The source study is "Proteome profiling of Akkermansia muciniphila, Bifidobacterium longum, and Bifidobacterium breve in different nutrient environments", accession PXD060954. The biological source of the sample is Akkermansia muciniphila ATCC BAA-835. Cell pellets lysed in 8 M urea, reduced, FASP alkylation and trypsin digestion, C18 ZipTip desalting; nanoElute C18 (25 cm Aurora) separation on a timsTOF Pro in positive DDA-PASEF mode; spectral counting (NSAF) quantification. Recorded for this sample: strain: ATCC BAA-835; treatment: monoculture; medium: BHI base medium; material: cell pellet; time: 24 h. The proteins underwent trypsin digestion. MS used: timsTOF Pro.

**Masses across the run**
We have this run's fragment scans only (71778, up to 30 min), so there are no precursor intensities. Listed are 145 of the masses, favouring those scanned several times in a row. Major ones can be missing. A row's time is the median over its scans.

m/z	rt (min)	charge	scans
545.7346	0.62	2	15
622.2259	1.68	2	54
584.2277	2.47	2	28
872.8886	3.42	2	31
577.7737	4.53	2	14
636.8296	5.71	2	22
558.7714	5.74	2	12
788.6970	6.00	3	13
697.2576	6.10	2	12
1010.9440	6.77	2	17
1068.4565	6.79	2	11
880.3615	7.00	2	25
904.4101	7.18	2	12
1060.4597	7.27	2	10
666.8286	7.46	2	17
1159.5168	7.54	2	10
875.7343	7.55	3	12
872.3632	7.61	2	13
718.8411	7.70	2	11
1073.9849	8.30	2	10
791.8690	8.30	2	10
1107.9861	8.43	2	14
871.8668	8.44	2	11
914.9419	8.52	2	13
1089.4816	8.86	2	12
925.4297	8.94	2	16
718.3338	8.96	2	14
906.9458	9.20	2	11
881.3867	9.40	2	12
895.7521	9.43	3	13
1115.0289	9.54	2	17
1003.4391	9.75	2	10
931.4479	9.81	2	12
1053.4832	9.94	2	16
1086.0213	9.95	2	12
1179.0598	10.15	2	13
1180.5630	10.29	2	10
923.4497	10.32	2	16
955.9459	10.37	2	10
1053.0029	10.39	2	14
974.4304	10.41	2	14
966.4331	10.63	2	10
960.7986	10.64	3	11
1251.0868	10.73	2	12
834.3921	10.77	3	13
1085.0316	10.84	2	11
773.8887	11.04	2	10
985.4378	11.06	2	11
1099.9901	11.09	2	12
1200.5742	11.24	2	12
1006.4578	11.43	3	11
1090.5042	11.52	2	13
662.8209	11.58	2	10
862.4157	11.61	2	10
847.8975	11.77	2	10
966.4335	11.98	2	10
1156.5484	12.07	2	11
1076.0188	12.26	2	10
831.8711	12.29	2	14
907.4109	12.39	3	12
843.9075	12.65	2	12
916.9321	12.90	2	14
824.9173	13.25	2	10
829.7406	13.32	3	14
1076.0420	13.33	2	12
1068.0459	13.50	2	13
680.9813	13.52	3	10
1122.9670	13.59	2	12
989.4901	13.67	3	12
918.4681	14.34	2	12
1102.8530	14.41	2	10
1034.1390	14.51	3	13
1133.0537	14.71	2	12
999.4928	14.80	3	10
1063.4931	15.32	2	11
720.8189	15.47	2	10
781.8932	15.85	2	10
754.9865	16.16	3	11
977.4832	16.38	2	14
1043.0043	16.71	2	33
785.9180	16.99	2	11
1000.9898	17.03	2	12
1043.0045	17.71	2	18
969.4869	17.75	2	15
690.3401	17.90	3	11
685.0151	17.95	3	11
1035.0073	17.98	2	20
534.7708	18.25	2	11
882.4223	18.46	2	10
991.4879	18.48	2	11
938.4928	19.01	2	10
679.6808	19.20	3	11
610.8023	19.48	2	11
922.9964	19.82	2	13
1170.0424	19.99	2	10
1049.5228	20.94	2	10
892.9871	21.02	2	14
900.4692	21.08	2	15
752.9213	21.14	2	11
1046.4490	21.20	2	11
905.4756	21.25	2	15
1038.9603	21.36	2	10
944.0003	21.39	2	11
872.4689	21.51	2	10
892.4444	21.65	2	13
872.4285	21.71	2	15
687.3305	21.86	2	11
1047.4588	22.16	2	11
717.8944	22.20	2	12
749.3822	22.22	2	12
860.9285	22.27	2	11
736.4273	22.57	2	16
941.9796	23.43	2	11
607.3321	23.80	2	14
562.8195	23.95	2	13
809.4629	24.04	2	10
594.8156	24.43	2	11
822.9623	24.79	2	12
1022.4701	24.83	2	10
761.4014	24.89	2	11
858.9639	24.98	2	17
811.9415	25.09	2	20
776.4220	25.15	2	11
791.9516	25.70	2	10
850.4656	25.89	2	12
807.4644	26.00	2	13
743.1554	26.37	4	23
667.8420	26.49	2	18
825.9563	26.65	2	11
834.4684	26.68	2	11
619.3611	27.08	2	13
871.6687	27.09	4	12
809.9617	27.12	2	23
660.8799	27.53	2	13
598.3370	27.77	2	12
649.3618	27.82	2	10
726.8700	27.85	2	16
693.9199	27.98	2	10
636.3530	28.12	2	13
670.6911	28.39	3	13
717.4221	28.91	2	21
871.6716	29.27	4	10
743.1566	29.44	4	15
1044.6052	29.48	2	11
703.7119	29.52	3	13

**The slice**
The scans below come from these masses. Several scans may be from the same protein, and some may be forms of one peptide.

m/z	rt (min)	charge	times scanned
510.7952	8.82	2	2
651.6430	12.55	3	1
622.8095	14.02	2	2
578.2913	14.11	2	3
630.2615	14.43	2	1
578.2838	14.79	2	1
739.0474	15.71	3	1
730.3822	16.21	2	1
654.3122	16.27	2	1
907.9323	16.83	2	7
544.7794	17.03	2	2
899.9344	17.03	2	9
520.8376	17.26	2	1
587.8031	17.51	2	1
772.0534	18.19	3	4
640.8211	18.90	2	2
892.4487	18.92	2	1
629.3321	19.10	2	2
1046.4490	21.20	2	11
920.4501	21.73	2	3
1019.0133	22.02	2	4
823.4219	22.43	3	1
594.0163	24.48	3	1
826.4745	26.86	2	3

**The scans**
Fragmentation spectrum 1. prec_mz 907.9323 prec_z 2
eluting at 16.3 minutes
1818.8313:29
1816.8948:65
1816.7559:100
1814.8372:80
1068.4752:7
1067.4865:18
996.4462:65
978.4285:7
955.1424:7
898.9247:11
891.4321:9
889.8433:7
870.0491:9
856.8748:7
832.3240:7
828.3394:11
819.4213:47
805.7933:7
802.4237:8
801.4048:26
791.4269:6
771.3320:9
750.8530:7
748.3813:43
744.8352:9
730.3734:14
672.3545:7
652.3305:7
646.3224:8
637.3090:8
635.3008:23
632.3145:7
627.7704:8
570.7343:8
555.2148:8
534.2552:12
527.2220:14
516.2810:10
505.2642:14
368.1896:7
Leading candidate: GVETFTLAPAGTSSSM[Oxidation]SR
Est. probability: 0.90
Protein: Octanoyltransferase (iA-lipB, D2N2H0)
Fragment matches: 771.3320 y7 | 828.3394 y8 | 996.4462 y10 | 1067.4865 y11 | 534.2552 b5 | 635.3008 b6 | 748.3813 b7 | 819.4213 b8 | 978.4285 y10-H2O | 632.3145 y13-H2O^2 | 730.3734 b7-H2O | 801.4048 b8-H2O | 791.4269 a8 | 898.9247 p-H2O^2

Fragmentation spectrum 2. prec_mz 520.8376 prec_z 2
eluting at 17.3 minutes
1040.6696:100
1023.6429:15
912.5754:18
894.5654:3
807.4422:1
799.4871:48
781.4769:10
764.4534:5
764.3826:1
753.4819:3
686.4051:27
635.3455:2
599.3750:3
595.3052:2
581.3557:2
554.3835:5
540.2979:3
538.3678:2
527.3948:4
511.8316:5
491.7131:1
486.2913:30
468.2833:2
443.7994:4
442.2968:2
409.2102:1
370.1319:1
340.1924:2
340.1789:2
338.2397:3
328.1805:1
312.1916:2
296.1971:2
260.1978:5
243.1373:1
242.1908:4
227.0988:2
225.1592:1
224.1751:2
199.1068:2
Leading candidate: KILSLPELK
Est. probability: 0.99
Protein: Aspartate-semialdehyde dehydrogenase (asd, B2URK5)
Fragment matches: 260.1978 y2 | 486.2913 y4 | 599.3750 y5 | 686.4051 y6 | 799.4871 y7 | 912.5754 y8 | 242.1908 b2 | 442.2968 b4 | 781.4769 b7 | 894.5654 b8 | 468.2833 y4-H2O | 581.3557 y5-H2O | 224.1751 b2-H2O | 225.1592 b2-NH3 | 338.2397 b3-NH3 | 538.3678 b5-NH3 | 764.4534 b7-NH3 | 753.4819 a7 | 511.8316 p-H2O^2 | 1040.6696 p

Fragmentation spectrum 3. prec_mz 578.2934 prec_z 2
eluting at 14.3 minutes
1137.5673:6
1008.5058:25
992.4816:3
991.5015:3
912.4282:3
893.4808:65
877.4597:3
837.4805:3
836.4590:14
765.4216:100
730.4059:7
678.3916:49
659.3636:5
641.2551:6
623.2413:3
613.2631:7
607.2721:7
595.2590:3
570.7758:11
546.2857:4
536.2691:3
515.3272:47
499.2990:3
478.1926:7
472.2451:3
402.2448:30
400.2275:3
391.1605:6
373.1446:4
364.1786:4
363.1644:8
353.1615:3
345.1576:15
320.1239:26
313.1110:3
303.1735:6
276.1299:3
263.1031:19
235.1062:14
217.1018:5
Leading candidate: FGDAFATLWK
Est. probability: 0.45
Protein: a variant or close relative of Octanoyltransferase (iA-lipB, D2N2H0), if the peptide is right
Fragment matches: 765.4216 y6 | 836.4590 y7 | 1008.5058 y9 | 320.1239 b3 | 391.1605 b4 | 373.1446 b4-H2O | 363.1644 a4

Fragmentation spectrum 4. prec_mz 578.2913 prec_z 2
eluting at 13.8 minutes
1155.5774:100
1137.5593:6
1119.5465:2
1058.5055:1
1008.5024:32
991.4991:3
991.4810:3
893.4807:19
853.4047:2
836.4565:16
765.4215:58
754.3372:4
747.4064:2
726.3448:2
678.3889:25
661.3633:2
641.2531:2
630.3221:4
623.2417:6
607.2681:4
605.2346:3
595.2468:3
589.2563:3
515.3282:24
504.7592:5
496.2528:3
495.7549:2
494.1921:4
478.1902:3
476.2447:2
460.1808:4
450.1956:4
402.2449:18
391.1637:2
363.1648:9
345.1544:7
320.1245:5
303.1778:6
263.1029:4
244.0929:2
Leading candidate: FGDAFATLWK
Est. probability: 0.70
Protein: a variant or close relative of Octanoyltransferase (iA-lipB, D2N2H0), if the peptide is right
Fragment matches: 765.4215 y6 | 836.4565 y7 | 476.2447 y8^2 | 1008.5024 y9 | 504.7592 y9^2 | 320.1245 b3 | 747.4064 y6-H2O | 991.4810 y9-NH3 | 495.7549 y9-H2O^2 | 1155.5774 p

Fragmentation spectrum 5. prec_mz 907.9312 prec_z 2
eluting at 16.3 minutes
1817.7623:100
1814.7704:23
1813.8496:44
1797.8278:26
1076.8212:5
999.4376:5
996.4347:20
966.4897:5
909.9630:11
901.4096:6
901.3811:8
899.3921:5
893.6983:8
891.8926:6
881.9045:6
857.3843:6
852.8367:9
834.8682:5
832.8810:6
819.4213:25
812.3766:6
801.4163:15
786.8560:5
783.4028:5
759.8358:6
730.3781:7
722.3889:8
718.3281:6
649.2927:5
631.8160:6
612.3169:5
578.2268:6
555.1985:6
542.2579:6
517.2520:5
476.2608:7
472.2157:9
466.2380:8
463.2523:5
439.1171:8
Leading candidate: GVETFTLAPAGTSSSM[Oxidation]SR
Est. probability: 0.60
Protein: Octanoyltransferase (iA-lipB, D2N2H0), if the peptide is right
Fragment matches: 899.3921 y9 | 996.4347 y10 | 819.4213 b8 | 730.3781 b7-H2O | 801.4163 b8-H2O

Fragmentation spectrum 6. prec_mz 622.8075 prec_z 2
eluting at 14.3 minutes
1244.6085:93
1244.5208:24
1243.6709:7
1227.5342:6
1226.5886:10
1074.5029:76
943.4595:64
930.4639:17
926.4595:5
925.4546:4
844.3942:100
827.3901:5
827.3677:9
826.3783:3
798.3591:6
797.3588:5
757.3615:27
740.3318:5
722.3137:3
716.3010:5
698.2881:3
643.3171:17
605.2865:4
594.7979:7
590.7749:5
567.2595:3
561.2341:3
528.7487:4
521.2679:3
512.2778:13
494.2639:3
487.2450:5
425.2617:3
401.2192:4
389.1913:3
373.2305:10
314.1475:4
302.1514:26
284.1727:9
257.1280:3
Leading candidate: GLMVSNMDLHK
Est. probability: 0.99
Protein: Octanoyltransferase (iA-lipB, D2N2H0)
Fragment matches: 284.1727 y2 | 512.2778 y4 | 643.3171 y5 | 757.3615 y6 | 844.3942 y7 | 943.4595 y8 | 1074.5029 y9 | 302.1514 b3 | 401.2192 b4 | 494.2639 y4-H2O | 740.3318 y6-NH3 | 826.3783 y7-H2O | 827.3677 y7-NH3 | 925.4546 y8-H2O | 528.7487 y9-H2O^2 | 716.3010 b7-NH3 | 1244.6085 p

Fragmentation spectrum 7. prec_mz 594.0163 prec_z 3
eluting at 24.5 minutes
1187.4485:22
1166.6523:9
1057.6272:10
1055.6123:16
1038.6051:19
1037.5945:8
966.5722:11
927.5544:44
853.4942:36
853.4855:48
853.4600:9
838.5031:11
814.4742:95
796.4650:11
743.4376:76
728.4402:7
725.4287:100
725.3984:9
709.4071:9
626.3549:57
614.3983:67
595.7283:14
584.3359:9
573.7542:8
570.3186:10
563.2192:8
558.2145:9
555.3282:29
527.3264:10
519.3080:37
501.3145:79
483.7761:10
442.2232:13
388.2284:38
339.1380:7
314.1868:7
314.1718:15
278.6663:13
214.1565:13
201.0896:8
Leading candidate: KGAALNAVQIAELLVNR
Est. probability: 0.99
Protein: Aspartate-semialdehyde dehydrogenase (asd, B2URK5)
Fragment matches: 388.2284 y3 | 501.3145 y4 | 614.3983 y5 | 743.4376 y6 | 814.4742 y7 | 927.5544 y8 | 1055.6123 y9 | 555.3282 b6 | 626.3549 b7 | 725.4287 b8 | 853.4855 b9 | 966.5722 b10 | 1037.5945 b11 | 519.3080 b11^2 | 1166.6523 b12 | 796.4650 y7-H2O | 1038.6051 y9-NH3 | 527.3264 a6 | 314.1718 int(IAE)

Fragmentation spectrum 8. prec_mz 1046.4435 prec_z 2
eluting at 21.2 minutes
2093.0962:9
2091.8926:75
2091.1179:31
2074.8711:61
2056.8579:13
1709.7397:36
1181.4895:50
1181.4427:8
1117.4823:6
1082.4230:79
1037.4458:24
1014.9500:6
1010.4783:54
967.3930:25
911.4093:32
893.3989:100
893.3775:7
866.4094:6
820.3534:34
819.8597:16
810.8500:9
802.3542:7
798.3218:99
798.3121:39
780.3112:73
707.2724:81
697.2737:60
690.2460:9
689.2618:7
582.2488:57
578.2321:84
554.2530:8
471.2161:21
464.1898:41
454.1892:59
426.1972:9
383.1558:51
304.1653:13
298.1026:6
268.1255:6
Leading candidate: GSRGGSGGSYGGGGSGGGYGGGSGSR
Est. probability: 0.60
Protein: Keratin, type I cytoskeletal 9 (KRT9, P35527, Homo sapiens) (or a close relative), a common contaminant, if the peptide is right
Fragment matches: 911.4093 y11 | 1037.4458 b13 | 1181.4895 b15 | 893.3775 y11-H2O | 582.2488 b15-H2O^2 | 2091.8926 p

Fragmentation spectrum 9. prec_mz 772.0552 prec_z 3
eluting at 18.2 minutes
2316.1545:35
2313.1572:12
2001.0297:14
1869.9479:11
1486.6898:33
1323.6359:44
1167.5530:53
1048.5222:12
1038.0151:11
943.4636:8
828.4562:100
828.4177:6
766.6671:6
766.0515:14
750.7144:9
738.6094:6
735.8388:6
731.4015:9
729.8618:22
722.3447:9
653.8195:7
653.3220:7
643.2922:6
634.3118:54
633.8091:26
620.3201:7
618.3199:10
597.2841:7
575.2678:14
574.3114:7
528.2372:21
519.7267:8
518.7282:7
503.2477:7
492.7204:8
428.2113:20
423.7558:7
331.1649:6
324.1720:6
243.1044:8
Leading candidate: GGQATYHGPGQLVGYPITDLNR
Est. probability: 0.90
Protein: Octanoyltransferase (iA-lipB, D2N2H0)
Fragment matches: 618.3199 y5 | 731.4015 y6 | 828.4562 y7 | 1048.5222 y9 | 574.3114 y10^2 | 2001.0297 y18 | 243.1044 b3 | 1167.5530 b12 | 633.8091 b13^2 | 1323.6359 b14 | 1486.6898 b15 | 518.7282 b11-H2O^2 | 575.2678 b12-H2O^2 | 653.3220 b14-H2O^2 | 653.8195 b14-NH3^2 | 766.0515 p-H2O^3

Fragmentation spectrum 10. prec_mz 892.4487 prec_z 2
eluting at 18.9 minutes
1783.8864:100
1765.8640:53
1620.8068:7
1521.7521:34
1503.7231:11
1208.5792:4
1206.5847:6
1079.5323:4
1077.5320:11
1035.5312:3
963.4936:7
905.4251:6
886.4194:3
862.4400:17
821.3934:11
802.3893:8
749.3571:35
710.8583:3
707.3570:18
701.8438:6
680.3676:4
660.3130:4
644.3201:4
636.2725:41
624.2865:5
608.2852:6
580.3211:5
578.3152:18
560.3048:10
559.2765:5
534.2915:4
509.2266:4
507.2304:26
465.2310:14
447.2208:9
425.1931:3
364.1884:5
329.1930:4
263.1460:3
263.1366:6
Leading candidate: YVTTLENTLIETC[Carbamidomethyl]AR
Est. probability: 0.99
Protein: Octanoyltransferase (iA-lipB, D2N2H0)
Fragment matches: 507.2304 y4 | 636.2725 y5 | 749.3571 y6 | 862.4400 y7 | 963.4936 y8 | 1077.5320 y9 | 1206.5847 y10 | 710.8583 y12^2 | 1521.7521 y13 | 1620.8068 y14 | 263.1366 b2 | 364.1884 b3 | 465.2310 b4 | 578.3152 b5 | 707.3570 b6 | 821.3934 b7 | 1035.5312 b9 | 701.8438 y12-H2O^2 | 1503.7231 y13-H2O | 802.3893 y14-NH3^2 | 447.2208 b4-H2O | 560.3048 b5-H2O | 905.4251 b8-NH3 | 1783.8864 p

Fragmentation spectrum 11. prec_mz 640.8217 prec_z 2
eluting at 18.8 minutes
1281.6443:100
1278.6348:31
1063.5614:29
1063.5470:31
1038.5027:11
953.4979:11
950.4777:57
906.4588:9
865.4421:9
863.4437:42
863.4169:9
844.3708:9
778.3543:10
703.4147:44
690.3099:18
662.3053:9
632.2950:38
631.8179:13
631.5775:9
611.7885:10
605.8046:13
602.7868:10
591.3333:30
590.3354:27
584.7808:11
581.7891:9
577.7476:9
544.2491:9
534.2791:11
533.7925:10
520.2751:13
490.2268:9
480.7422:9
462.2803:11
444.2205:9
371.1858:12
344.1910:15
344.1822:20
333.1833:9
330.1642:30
Leading candidate: no reliable match
A peptide near this m/z would explain some peaks: TDLSC[Carbamidomethyl]LQMALK, charge 2, m/z 640.32; its peaks: 330.1642 b3 | 590.3354 y5 | 690.3099 b6 | 703.4147 y6 | 863.4437 y7 | 950.4777 y8 | 1063.5614 y9

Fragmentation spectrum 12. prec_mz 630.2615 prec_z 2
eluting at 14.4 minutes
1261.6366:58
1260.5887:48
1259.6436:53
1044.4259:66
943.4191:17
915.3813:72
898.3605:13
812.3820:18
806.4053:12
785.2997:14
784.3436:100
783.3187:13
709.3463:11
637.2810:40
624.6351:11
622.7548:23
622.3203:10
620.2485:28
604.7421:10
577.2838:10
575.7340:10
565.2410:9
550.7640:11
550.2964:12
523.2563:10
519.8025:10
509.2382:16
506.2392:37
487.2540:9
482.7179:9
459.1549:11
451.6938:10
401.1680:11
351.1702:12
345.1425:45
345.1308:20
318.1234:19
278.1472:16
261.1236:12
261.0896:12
Leading candidate: SQEMFMNNMK
Est. probability: 0.99
Protein: Octanoyltransferase (iA-lipB, D2N2H0)
Fragment matches: 506.2392 y4 | 637.2810 y5 | 784.3436 y6 | 915.3813 y7 | 1044.4259 y8 | 345.1425 b3 | 261.1236 y2-NH3 | 620.2485 y5-NH3 | 898.3605 y7-NH3 | 459.1549 b4-NH3 | 261.0896 int(EM)

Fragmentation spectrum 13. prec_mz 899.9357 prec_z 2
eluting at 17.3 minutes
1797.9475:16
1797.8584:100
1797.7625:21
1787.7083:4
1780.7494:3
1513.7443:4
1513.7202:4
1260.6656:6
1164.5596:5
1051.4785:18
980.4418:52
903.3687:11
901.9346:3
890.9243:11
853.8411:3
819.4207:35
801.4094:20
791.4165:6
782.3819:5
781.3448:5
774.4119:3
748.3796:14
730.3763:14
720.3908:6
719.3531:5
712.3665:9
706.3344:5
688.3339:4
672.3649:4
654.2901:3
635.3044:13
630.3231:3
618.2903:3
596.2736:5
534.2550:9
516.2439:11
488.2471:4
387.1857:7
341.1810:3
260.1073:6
Against scan 1, the neutral mass is about 15.99 Da lighter. Recurring here: scan 1's b5, b6, b7 and b8. Moved by the same mass: that scan's y10 to 980.4418, y11 to 1051.4785.
Leading candidate: GVETFTLAPAGTSSSMSR
Est. probability: 0.90
Protein: Octanoyltransferase (iA-lipB, D2N2H0)
Fragment matches: 654.2901 y6 | 980.4418 y10 | 1051.4785 y11 | 1164.5596 y12 | 1513.7202 y15 | 387.1857 b4 | 534.2550 b5 | 635.3044 b6 | 748.3796 b7 | 819.4207 b8 | 516.2439 b5-H2O | 730.3763 b7-H2O | 801.4094 b8-H2O | 720.3908 a7 | 890.9243 p-H2O^2

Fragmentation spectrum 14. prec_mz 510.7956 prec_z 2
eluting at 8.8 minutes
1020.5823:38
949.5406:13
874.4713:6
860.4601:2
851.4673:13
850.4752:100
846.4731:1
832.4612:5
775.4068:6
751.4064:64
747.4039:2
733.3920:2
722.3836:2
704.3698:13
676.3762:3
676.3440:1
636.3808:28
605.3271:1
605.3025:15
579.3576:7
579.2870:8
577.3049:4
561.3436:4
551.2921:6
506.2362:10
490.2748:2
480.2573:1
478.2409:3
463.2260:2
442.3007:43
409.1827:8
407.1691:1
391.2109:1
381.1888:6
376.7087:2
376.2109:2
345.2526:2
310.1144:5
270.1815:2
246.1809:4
Leading candidate: AVVDGHPVVK
Est. probability: 0.99
Protein: Aspartate-semialdehyde dehydrogenase (asd, B2URK5)
Fragment matches: 246.1809 y2 | 345.2526 y3 | 442.3007 y4 | 579.3576 y5 | 636.3808 y6 | 751.4064 y7 | 376.2109 y7^2 | 850.4752 y8 | 949.5406 y9 | 270.1815 b3 | 579.2870 b6 | 676.3440 b7 | 775.4068 b8 | 874.4713 b9 | 733.3920 y7-H2O | 832.4612 y8-H2O | 551.2921 a6 | 1020.5823 p | 310.1144 int(DGH) | 407.1691 int(DGHP) | 409.1827 int(VDGH)

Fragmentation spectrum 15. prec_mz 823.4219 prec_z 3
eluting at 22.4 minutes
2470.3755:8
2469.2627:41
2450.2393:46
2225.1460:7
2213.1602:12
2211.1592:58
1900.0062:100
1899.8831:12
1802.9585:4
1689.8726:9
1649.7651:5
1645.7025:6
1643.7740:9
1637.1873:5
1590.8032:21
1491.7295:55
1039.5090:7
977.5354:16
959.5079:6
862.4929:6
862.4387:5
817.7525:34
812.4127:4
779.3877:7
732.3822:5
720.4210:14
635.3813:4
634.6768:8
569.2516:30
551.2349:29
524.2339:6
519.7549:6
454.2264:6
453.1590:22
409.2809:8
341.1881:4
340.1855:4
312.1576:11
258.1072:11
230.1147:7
Leading candidate: QEPDVPLVVPEINPEAAFNHPR
Est. probability: 0.90
Protein: Aspartate-semialdehyde dehydrogenase (asd, B2URK5)
Fragment matches: 812.4127 y7 | 519.7549 y9^2 | 1491.7295 y13 | 1590.8032 y14 | 1689.8726 y15 | 1802.9585 y16 | 1900.0062 y17 | 2211.1592 y20 | 258.1072 b2 | 569.2516 b5 | 779.3877 b7 | 977.5354 b9 | 453.1590 b4-NH3 | 959.5079 b9-H2O | 230.1147 a2 | 817.7525 p-NH3^3 | 312.1576 int(PDV) | 340.1855 int(PEI) | 409.2809 int(VPLV) | 454.2264 int(PEIN)

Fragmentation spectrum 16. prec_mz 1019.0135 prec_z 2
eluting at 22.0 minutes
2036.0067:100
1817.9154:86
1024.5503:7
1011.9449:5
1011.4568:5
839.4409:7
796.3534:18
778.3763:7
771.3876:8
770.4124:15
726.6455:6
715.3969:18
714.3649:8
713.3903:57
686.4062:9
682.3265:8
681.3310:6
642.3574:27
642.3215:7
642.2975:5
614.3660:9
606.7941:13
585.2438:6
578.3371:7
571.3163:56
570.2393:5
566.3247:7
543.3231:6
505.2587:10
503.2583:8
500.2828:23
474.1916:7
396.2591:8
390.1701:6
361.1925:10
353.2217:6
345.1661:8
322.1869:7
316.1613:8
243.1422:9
Leading candidate: FAPIAAAAGC[Carbamidomethyl]VVIDNSSAFR
Est. probability: 0.90
Protein: Aspartate-semialdehyde dehydrogenase (asd, B2URK5)
Fragment matches: 322.1869 y2 | 681.3310 y6 | 796.3534 y7 | 316.1613 b3 | 500.2828 b5 | 571.3163 b6 | 642.3574 b7 | 713.3903 b8 | 770.4124 b9 | 543.3231 a6

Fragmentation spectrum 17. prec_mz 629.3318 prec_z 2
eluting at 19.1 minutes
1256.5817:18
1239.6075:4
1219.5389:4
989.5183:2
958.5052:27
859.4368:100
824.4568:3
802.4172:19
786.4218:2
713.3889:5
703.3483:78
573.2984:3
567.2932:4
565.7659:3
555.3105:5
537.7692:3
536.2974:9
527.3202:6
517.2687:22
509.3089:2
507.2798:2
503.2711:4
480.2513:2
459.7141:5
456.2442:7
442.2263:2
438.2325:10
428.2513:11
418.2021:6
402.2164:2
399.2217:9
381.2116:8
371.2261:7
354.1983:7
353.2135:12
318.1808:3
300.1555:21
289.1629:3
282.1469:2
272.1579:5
Leading candidate: EGLVGVWVENR
Est. probability: 0.99
Protein: Octanoyltransferase (iA-lipB, D2N2H0)
Fragment matches: 289.1629 y2 | 418.2021 y3 | 517.2687 y4 | 703.3483 y5 | 802.4172 y6 | 859.4368 y7 | 958.5052 y8 | 536.2974 y9^2 | 300.1555 b3 | 399.2217 b4 | 456.2442 b5 | 555.3105 b6 | 282.1469 b3-H2O | 381.2116 b4-H2O | 438.2325 b5-H2O | 272.1579 a3 | 371.2261 a4 | 428.2513 a5

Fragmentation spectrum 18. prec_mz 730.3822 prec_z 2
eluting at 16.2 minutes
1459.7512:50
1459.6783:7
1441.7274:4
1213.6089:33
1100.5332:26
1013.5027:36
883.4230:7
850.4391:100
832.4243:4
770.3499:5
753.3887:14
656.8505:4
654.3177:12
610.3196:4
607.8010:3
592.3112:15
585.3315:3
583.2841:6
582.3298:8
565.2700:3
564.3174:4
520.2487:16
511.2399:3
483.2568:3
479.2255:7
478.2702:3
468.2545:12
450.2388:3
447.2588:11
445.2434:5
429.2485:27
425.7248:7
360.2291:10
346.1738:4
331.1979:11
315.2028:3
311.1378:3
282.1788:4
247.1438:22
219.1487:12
Leading candidate: FVLSYPVADHPSK
Est. probability: 0.99
Protein: Octanoyltransferase (iA-lipB, D2N2H0)
Fragment matches: 331.1979 y3 | 468.2545 y4 | 583.2841 y5 | 654.3177 y6 | 753.3887 y7 | 850.4391 y8 | 425.7248 y8^2 | 1013.5027 y9 | 1100.5332 y10 | 1213.6089 y11 | 656.8505 y12^2 | 247.1438 b2 | 360.2291 b3 | 447.2588 b4 | 610.3196 b5 | 450.2388 y4-H2O | 565.2700 y5-H2O | 832.4243 y8-H2O | 429.2485 b4-H2O | 592.3112 b5-H2O | 219.1487 a2 | 582.3298 a5 | 1459.7512 p | 520.2487 int(PVADH)

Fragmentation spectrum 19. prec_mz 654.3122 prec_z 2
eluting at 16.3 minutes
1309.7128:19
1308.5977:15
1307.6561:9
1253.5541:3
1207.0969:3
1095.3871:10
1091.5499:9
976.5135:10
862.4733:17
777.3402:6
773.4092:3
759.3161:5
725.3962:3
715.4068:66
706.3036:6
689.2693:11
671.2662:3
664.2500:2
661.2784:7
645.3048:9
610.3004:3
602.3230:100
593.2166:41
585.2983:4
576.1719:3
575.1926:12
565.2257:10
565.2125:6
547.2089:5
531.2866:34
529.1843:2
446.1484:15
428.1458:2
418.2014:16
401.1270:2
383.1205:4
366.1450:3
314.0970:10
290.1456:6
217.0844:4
Leading candidate: DTDNFIALQDR
Est. probability: 0.99
Protein: Octanoyltransferase (iA-lipB, D2N2H0)
Fragment matches: 290.1456 y2 | 418.2014 y3 | 531.2866 y4 | 602.3230 y5 | 715.4068 y6 | 862.4733 y7 | 976.5135 y8 | 1091.5499 y9 | 217.0844 b2 | 446.1484 b4 | 593.2166 b5 | 706.3036 b6 | 777.3402 b7 | 585.2983 y5-NH3 | 314.0970 b3-H2O | 428.1458 b4-H2O | 689.2693 b6-NH3 | 759.3161 b7-H2O | 565.2257 a5 | 645.3048 p-H2O^2

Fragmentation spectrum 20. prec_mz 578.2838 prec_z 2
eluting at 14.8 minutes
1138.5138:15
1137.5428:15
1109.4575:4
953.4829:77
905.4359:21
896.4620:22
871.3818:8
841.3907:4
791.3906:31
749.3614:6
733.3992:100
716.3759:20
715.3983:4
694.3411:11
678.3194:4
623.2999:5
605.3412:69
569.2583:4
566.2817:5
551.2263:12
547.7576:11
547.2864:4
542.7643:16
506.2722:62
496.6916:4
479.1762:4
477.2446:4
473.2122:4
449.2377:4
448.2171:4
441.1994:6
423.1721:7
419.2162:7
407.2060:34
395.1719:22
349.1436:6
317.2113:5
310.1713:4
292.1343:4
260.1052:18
Leading candidate: AMGYQVVMTR
Est. probability: 0.99
Protein: Octanoyltransferase (iA-lipB, D2N2H0)
Fragment matches: 407.2060 y3 | 506.2722 y4 | 605.3412 y5 | 733.3992 y6 | 896.4620 y7 | 953.4829 y8 | 477.2446 y8^2 | 542.7643 y9^2 | 260.1052 b3 | 423.1721 b4 | 551.2263 b5 | 749.3614 b7 | 716.3759 y6-NH3 | 395.1719 a4 | 448.2171 int(GYQV)

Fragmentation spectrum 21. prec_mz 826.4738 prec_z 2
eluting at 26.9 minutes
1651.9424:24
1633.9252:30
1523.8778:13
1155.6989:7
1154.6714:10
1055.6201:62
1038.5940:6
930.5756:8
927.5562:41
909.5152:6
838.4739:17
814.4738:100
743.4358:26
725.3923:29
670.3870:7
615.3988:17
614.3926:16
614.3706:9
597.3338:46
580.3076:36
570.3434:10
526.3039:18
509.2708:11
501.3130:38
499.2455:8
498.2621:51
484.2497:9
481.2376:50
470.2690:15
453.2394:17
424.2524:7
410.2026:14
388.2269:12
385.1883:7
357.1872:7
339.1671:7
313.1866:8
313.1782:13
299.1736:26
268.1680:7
Against scan 7, this peptide measures about 128.09 Da lighter. Shared peaks include scan 7's y3, y4, y5, y6, y7, y8 and y9. Shifted by that mass: that scan's b7 to 498.2621 (b6 here), b8 to 597.3338 (b7 here), b9 to 725.3923 (b8 here), b10 to 838.4739 (b9 here), b11 to 909.5152 (b10 here).
Leading candidate: GAALNAVQIAELLVNR
Est. probability: 0.99
Protein: Aspartate-semialdehyde dehydrogenase (asd, B2URK5)
Fragment matches: 388.2269 y3 | 501.3130 y4 | 614.3926 y5 | 743.4358 y6 | 814.4738 y7 | 927.5562 y8 | 1055.6201 y9 | 1154.6714 y10 | 670.3870 y12^2 | 1523.8778 y14 | 313.1866 b4 | 498.2621 b6 | 597.3338 b7 | 725.3923 b8 | 838.4739 b9 | 909.5152 b10 | 1038.5940 y9-NH3 | 410.2026 b5-NH3 | 481.2376 b6-NH3 | 580.3076 b7-NH3 | 470.2690 a6 | 1651.9424 p

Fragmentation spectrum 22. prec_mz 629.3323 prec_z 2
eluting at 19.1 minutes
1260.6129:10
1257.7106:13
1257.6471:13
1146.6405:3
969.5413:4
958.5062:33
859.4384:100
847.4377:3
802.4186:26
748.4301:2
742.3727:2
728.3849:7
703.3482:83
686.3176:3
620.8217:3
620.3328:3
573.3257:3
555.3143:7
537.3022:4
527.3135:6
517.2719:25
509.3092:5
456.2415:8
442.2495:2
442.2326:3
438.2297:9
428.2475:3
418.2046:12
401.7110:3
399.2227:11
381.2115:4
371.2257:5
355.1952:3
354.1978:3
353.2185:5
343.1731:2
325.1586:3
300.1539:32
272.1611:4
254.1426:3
Same precursor as scan 17 and at about the same time. The peaks in common include scan 17's b5, b6, y3, y4, y5, y6, y7 and y8.
Leading candidate: EGLVGVWVENR
Est. probability: 0.99
Protein: Octanoyltransferase (iA-lipB, D2N2H0)
Fragment matches: 418.2046 y3 | 517.2719 y4 | 703.3482 y5 | 802.4186 y6 | 401.7110 y6^2 | 859.4384 y7 | 958.5062 y8 | 300.1539 b3 | 399.2227 b4 | 456.2415 b5 | 555.3143 b6 | 686.3176 y5-NH3 | 343.1731 y5-H2O^2 | 381.2115 b4-H2O | 438.2297 b5-H2O | 537.3022 b6-H2O | 272.1611 a3 | 371.2257 a4 | 428.2475 a5 | 527.3135 a6 | 620.3328 p-H2O^2 | 620.8217 p-NH3^2 | 1257.6471 p

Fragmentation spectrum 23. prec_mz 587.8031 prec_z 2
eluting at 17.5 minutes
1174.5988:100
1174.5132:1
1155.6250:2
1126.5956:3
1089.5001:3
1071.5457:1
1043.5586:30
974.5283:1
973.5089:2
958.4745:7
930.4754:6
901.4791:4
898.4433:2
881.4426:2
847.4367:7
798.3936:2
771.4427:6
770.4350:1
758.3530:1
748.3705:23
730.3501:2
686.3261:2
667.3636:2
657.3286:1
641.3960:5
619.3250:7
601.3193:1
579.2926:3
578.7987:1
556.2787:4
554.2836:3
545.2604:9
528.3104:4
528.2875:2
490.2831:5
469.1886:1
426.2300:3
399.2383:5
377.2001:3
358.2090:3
Leading candidate: MLT[Dehydrated]VEELTEK
Est. probability: 0.90
Protein: Aspartate-semialdehyde dehydrogenase (asd, B2URK5)
Fragment matches: 377.2001 y3 | 490.2831 y4 | 619.3250 y5 | 748.3705 y6 | 847.4367 y7 | 930.4754 y8 | 1043.5586 y9 | 556.2787 b5 | 798.3936 b7 | 601.3193 y5-H2O | 730.3501 y6-H2O | 881.4426 b8-H2O | 578.7987 p-H2O^2 | 579.2926 p-NH3^2 | 1174.5988 p

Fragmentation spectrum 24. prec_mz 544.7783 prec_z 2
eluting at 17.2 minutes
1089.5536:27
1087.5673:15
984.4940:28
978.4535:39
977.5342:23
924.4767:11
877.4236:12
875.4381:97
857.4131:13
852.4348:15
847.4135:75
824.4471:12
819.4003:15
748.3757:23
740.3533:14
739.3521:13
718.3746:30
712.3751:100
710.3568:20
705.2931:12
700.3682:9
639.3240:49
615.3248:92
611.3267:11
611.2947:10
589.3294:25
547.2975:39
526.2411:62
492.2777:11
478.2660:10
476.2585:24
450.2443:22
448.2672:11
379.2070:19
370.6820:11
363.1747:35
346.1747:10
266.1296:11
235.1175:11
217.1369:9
Leading candidate: NVYPHQIAF
Est. probability: 0.99
Protein: Aspartate-semialdehyde dehydrogenase (asd, B2URK5)
Fragment matches: 478.2660 y4 | 615.3248 y5 | 712.3751 y6 | 875.4381 y7 | 611.2947 b5 | 739.3521 b6 | 852.4348 b7 | 824.4471 a7 | 363.1747 int(PHQ) | 379.2070 int(HQI) | 450.2443 int(HQIA) | 476.2585 int(PHQI) | 526.2411 int(YPHQ) | 547.2975 int(PHQIA)

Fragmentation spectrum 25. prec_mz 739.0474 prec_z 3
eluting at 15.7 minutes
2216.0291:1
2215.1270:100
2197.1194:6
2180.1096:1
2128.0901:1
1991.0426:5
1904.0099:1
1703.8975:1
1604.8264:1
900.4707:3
Leading candidate: SHSISVTAQFEKPVDLETAR
Est. probability: 0.90
Protein: Aspartate-semialdehyde dehydrogenase (asd, B2URK5)
Fragment matches: 900.4707 y8 | 1604.8264 y14 | 1703.8975 y15 | 1904.0099 y17 | 1991.0426 y18 | 2128.0901 y19 | 2215.1270 p

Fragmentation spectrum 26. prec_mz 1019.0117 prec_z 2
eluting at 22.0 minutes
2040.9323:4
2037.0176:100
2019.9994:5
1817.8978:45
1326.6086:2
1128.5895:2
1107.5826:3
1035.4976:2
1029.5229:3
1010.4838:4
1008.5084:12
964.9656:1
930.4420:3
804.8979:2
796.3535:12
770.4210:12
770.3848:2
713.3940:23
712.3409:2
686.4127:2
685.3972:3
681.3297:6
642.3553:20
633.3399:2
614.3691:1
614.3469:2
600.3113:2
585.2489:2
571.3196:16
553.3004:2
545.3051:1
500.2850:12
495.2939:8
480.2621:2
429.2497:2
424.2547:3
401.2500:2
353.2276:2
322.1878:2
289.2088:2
Same precursor as scan 16 and at about the same time. The peaks in common include scan 16's b5, b6, b7, b8, b9, y2, y6 and y7.
Leading candidate: FAPIAAAAGC[Carbamidomethyl]VVIDNSSAFR
Est. probability: 0.99
Protein: Aspartate-semialdehyde dehydrogenase (asd, B2URK5)
Fragment matches: 322.1878 y2 | 480.2621 y4 | 681.3297 y6 | 796.3535 y7 | 1008.5084 y9 | 1107.5826 y10 | 804.8979 y16^2 | 429.2497 b4 | 500.2850 b5 | 571.3196 b6 | 642.3553 b7 | 713.3940 b8 | 770.4210 b9 | 930.4420 b10 | 1029.5229 b11 | 1128.5895 b12 | 614.3691 a7 | 1010.4838 p-NH3^2 | 2037.0176 p | 424.2547 int(PIAAA) | 495.2939 int(PIAAAA)

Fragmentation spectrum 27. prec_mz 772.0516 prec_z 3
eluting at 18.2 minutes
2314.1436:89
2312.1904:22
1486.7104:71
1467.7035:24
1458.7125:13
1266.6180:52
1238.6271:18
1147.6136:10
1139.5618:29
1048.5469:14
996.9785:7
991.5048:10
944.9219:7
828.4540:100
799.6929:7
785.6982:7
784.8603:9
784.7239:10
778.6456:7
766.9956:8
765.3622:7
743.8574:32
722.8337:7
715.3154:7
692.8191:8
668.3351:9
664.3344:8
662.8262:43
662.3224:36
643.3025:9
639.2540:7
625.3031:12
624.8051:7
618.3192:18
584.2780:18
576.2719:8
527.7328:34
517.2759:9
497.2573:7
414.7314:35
Same precursor as scan 9 and at about the same time. The peaks in common include scan 9's b15, y5 and y7.
Leading candidate: GGQATYHGPGQLVGYPITDLNR
Est. probability: 0.90
Protein: Octanoyltransferase (iA-lipB, D2N2H0)
Fragment matches: 517.2759 y4 | 618.3192 y5 | 828.4540 y7 | 414.7314 y7^2 | 991.5048 y8 | 1048.5469 y9 | 1147.6136 y10 | 715.3154 b7 | 527.7328 b11^2 | 584.2780 b12^2 | 1266.6180 b13 | 662.3224 b14^2 | 1486.7104 b15 | 743.8574 b15^2 | 624.8051 b13-H2O^2 | 625.3031 b13-NH3^2 | 1238.6271 a13 | 1458.7125 a15 | 2314.1436 p | 662.8262 b14^2+i

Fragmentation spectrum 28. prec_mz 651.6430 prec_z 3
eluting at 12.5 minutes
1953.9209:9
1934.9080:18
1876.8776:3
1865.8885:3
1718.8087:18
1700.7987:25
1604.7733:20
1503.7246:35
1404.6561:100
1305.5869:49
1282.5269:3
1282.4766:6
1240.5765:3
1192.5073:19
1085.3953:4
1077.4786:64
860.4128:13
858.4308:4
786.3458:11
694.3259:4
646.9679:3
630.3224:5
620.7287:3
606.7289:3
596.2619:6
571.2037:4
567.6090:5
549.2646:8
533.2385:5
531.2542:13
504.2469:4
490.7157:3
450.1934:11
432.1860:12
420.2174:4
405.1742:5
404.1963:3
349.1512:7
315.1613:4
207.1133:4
Leading candidate: SFNTVVIDPGHGGHDSGTR
Est. probability: 0.99
Protein: Octanoyltransferase (iA-lipB, D2N2H0)
Fragment matches: 420.2174 y4 | 786.3458 y8 | 490.7157 y10^2 | 1077.4786 y11 | 1192.5073 y12 | 1305.5869 y13 | 1404.6561 y14 | 1503.7246 y15 | 1604.7733 y16 | 1718.8087 y17 | 1865.8885 y18 | 349.1512 b3 | 450.1934 b4 | 549.2646 b5 | 1700.7987 y17-H2O | 432.1860 b4-H2O | 531.2542 b5-H2O | 630.3224 b6-H2O | 858.4308 b8-H2O | 207.1133 a2

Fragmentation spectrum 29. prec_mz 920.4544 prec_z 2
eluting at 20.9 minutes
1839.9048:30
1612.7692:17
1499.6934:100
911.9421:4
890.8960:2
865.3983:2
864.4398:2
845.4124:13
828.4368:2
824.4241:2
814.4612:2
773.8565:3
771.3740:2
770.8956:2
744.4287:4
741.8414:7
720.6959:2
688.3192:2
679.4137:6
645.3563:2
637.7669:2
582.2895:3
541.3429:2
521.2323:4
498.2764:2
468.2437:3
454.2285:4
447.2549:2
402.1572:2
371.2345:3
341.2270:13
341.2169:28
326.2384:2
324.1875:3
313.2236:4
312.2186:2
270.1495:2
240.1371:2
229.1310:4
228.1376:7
Leading candidate: NLLPQIDSFTENGYTK
Est. probability: 0.80
Protein: Aspartate-semialdehyde dehydrogenase (asd, B2URK5), if the peptide is right
Fragment matches: 468.2437 y4 | 582.2895 y5 | 1499.6934 y13 | 1612.7692 y14 | 228.1376 b2 | 341.2169 b3 | 679.4137 b6 | 741.8414 y13-NH3^2 | 324.1875 b3-NH3 | 864.4398 b8-NH3 | 313.2236 a3 | 911.9421 p-NH3^2 | 1839.9048 p | 402.1572 int(TENG) | 454.2285 int(PQID)

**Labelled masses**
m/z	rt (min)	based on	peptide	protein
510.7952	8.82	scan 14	AVVDGHPVVK	asd
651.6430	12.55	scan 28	SFNTVVIDPGHGGHDSGTR	iA-lipB
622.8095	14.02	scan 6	GLMVSNMDLHK	iA-lipB
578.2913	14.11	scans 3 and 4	FGDAFATLWK (uncertain)	a variant or close relative of iA-lipB, if the peptide is right
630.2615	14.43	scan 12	SQEMFMNNMK	iA-lipB
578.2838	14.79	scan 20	AMGYQVVMTR	iA-lipB
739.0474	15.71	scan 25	SHSISVTAQFEKPVDLETAR	asd
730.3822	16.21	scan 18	FVLSYPVADHPSK	iA-lipB
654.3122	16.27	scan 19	DTDNFIALQDR	iA-lipB
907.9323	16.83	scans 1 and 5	GVETFTLAPAGTSSSM[Oxidation]SR	iA-lipB
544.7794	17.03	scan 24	NVYPHQIAF	asd
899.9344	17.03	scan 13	GVETFTLAPAGTSSSMSR	iA-lipB
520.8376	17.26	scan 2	KILSLPELK	asd
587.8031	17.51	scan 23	MLT[Dehydrated]VEELTEK	asd
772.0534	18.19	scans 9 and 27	GGQATYHGPGQLVGYPITDLNR	iA-lipB
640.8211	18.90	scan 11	unknown	-
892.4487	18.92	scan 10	YVTTLENTLIETC[Carbamidomethyl]AR	iA-lipB
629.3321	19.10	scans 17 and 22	EGLVGVWVENR	iA-lipB
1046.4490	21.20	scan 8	GSRGGSGGSYGGGGSGGGYGGGSGSR (uncertain)	KRT9 of Homo sapiens (or a close relative), a contaminant, if the peptide is right
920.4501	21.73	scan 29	NLLPQIDSFTENGYTK (uncertain)	asd, if the peptide is right
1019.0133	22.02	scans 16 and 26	FAPIAAAAGC[Carbamidomethyl]VVIDNSSAFR	asd
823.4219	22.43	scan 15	QEPDVPLVVPEINPEAAFNHPR	asd
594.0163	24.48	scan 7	KGAALNAVQIAELLVNR	asd
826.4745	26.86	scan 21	GAALNAVQIAELLVNR	asd

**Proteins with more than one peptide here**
- Scans 1, 6, 9, 10, 12, 13, 17, 18, 19, 20, 22, 27 and 28: 10 peptides of Octanoyltransferase (iA-lipB, D2N2H0). These scans cover residues 128-161, 177-195, 218-238, 264-281, 475-496, 504-518 and 527-537 of its 615 residues. Scans 3, 4 and 5 may belong here too.
- Scans 2, 7, 14, 15, 16, 21, 23, 24, 25 and 26: 9 peptides of Aspartate-semialdehyde dehydrogenase (asd, B2URK5). These scans cover residues 53-62, 82-123, 177-195, 222-230, 243-262 and 320-336 of its 336 residues. Scan 29 may belong here too.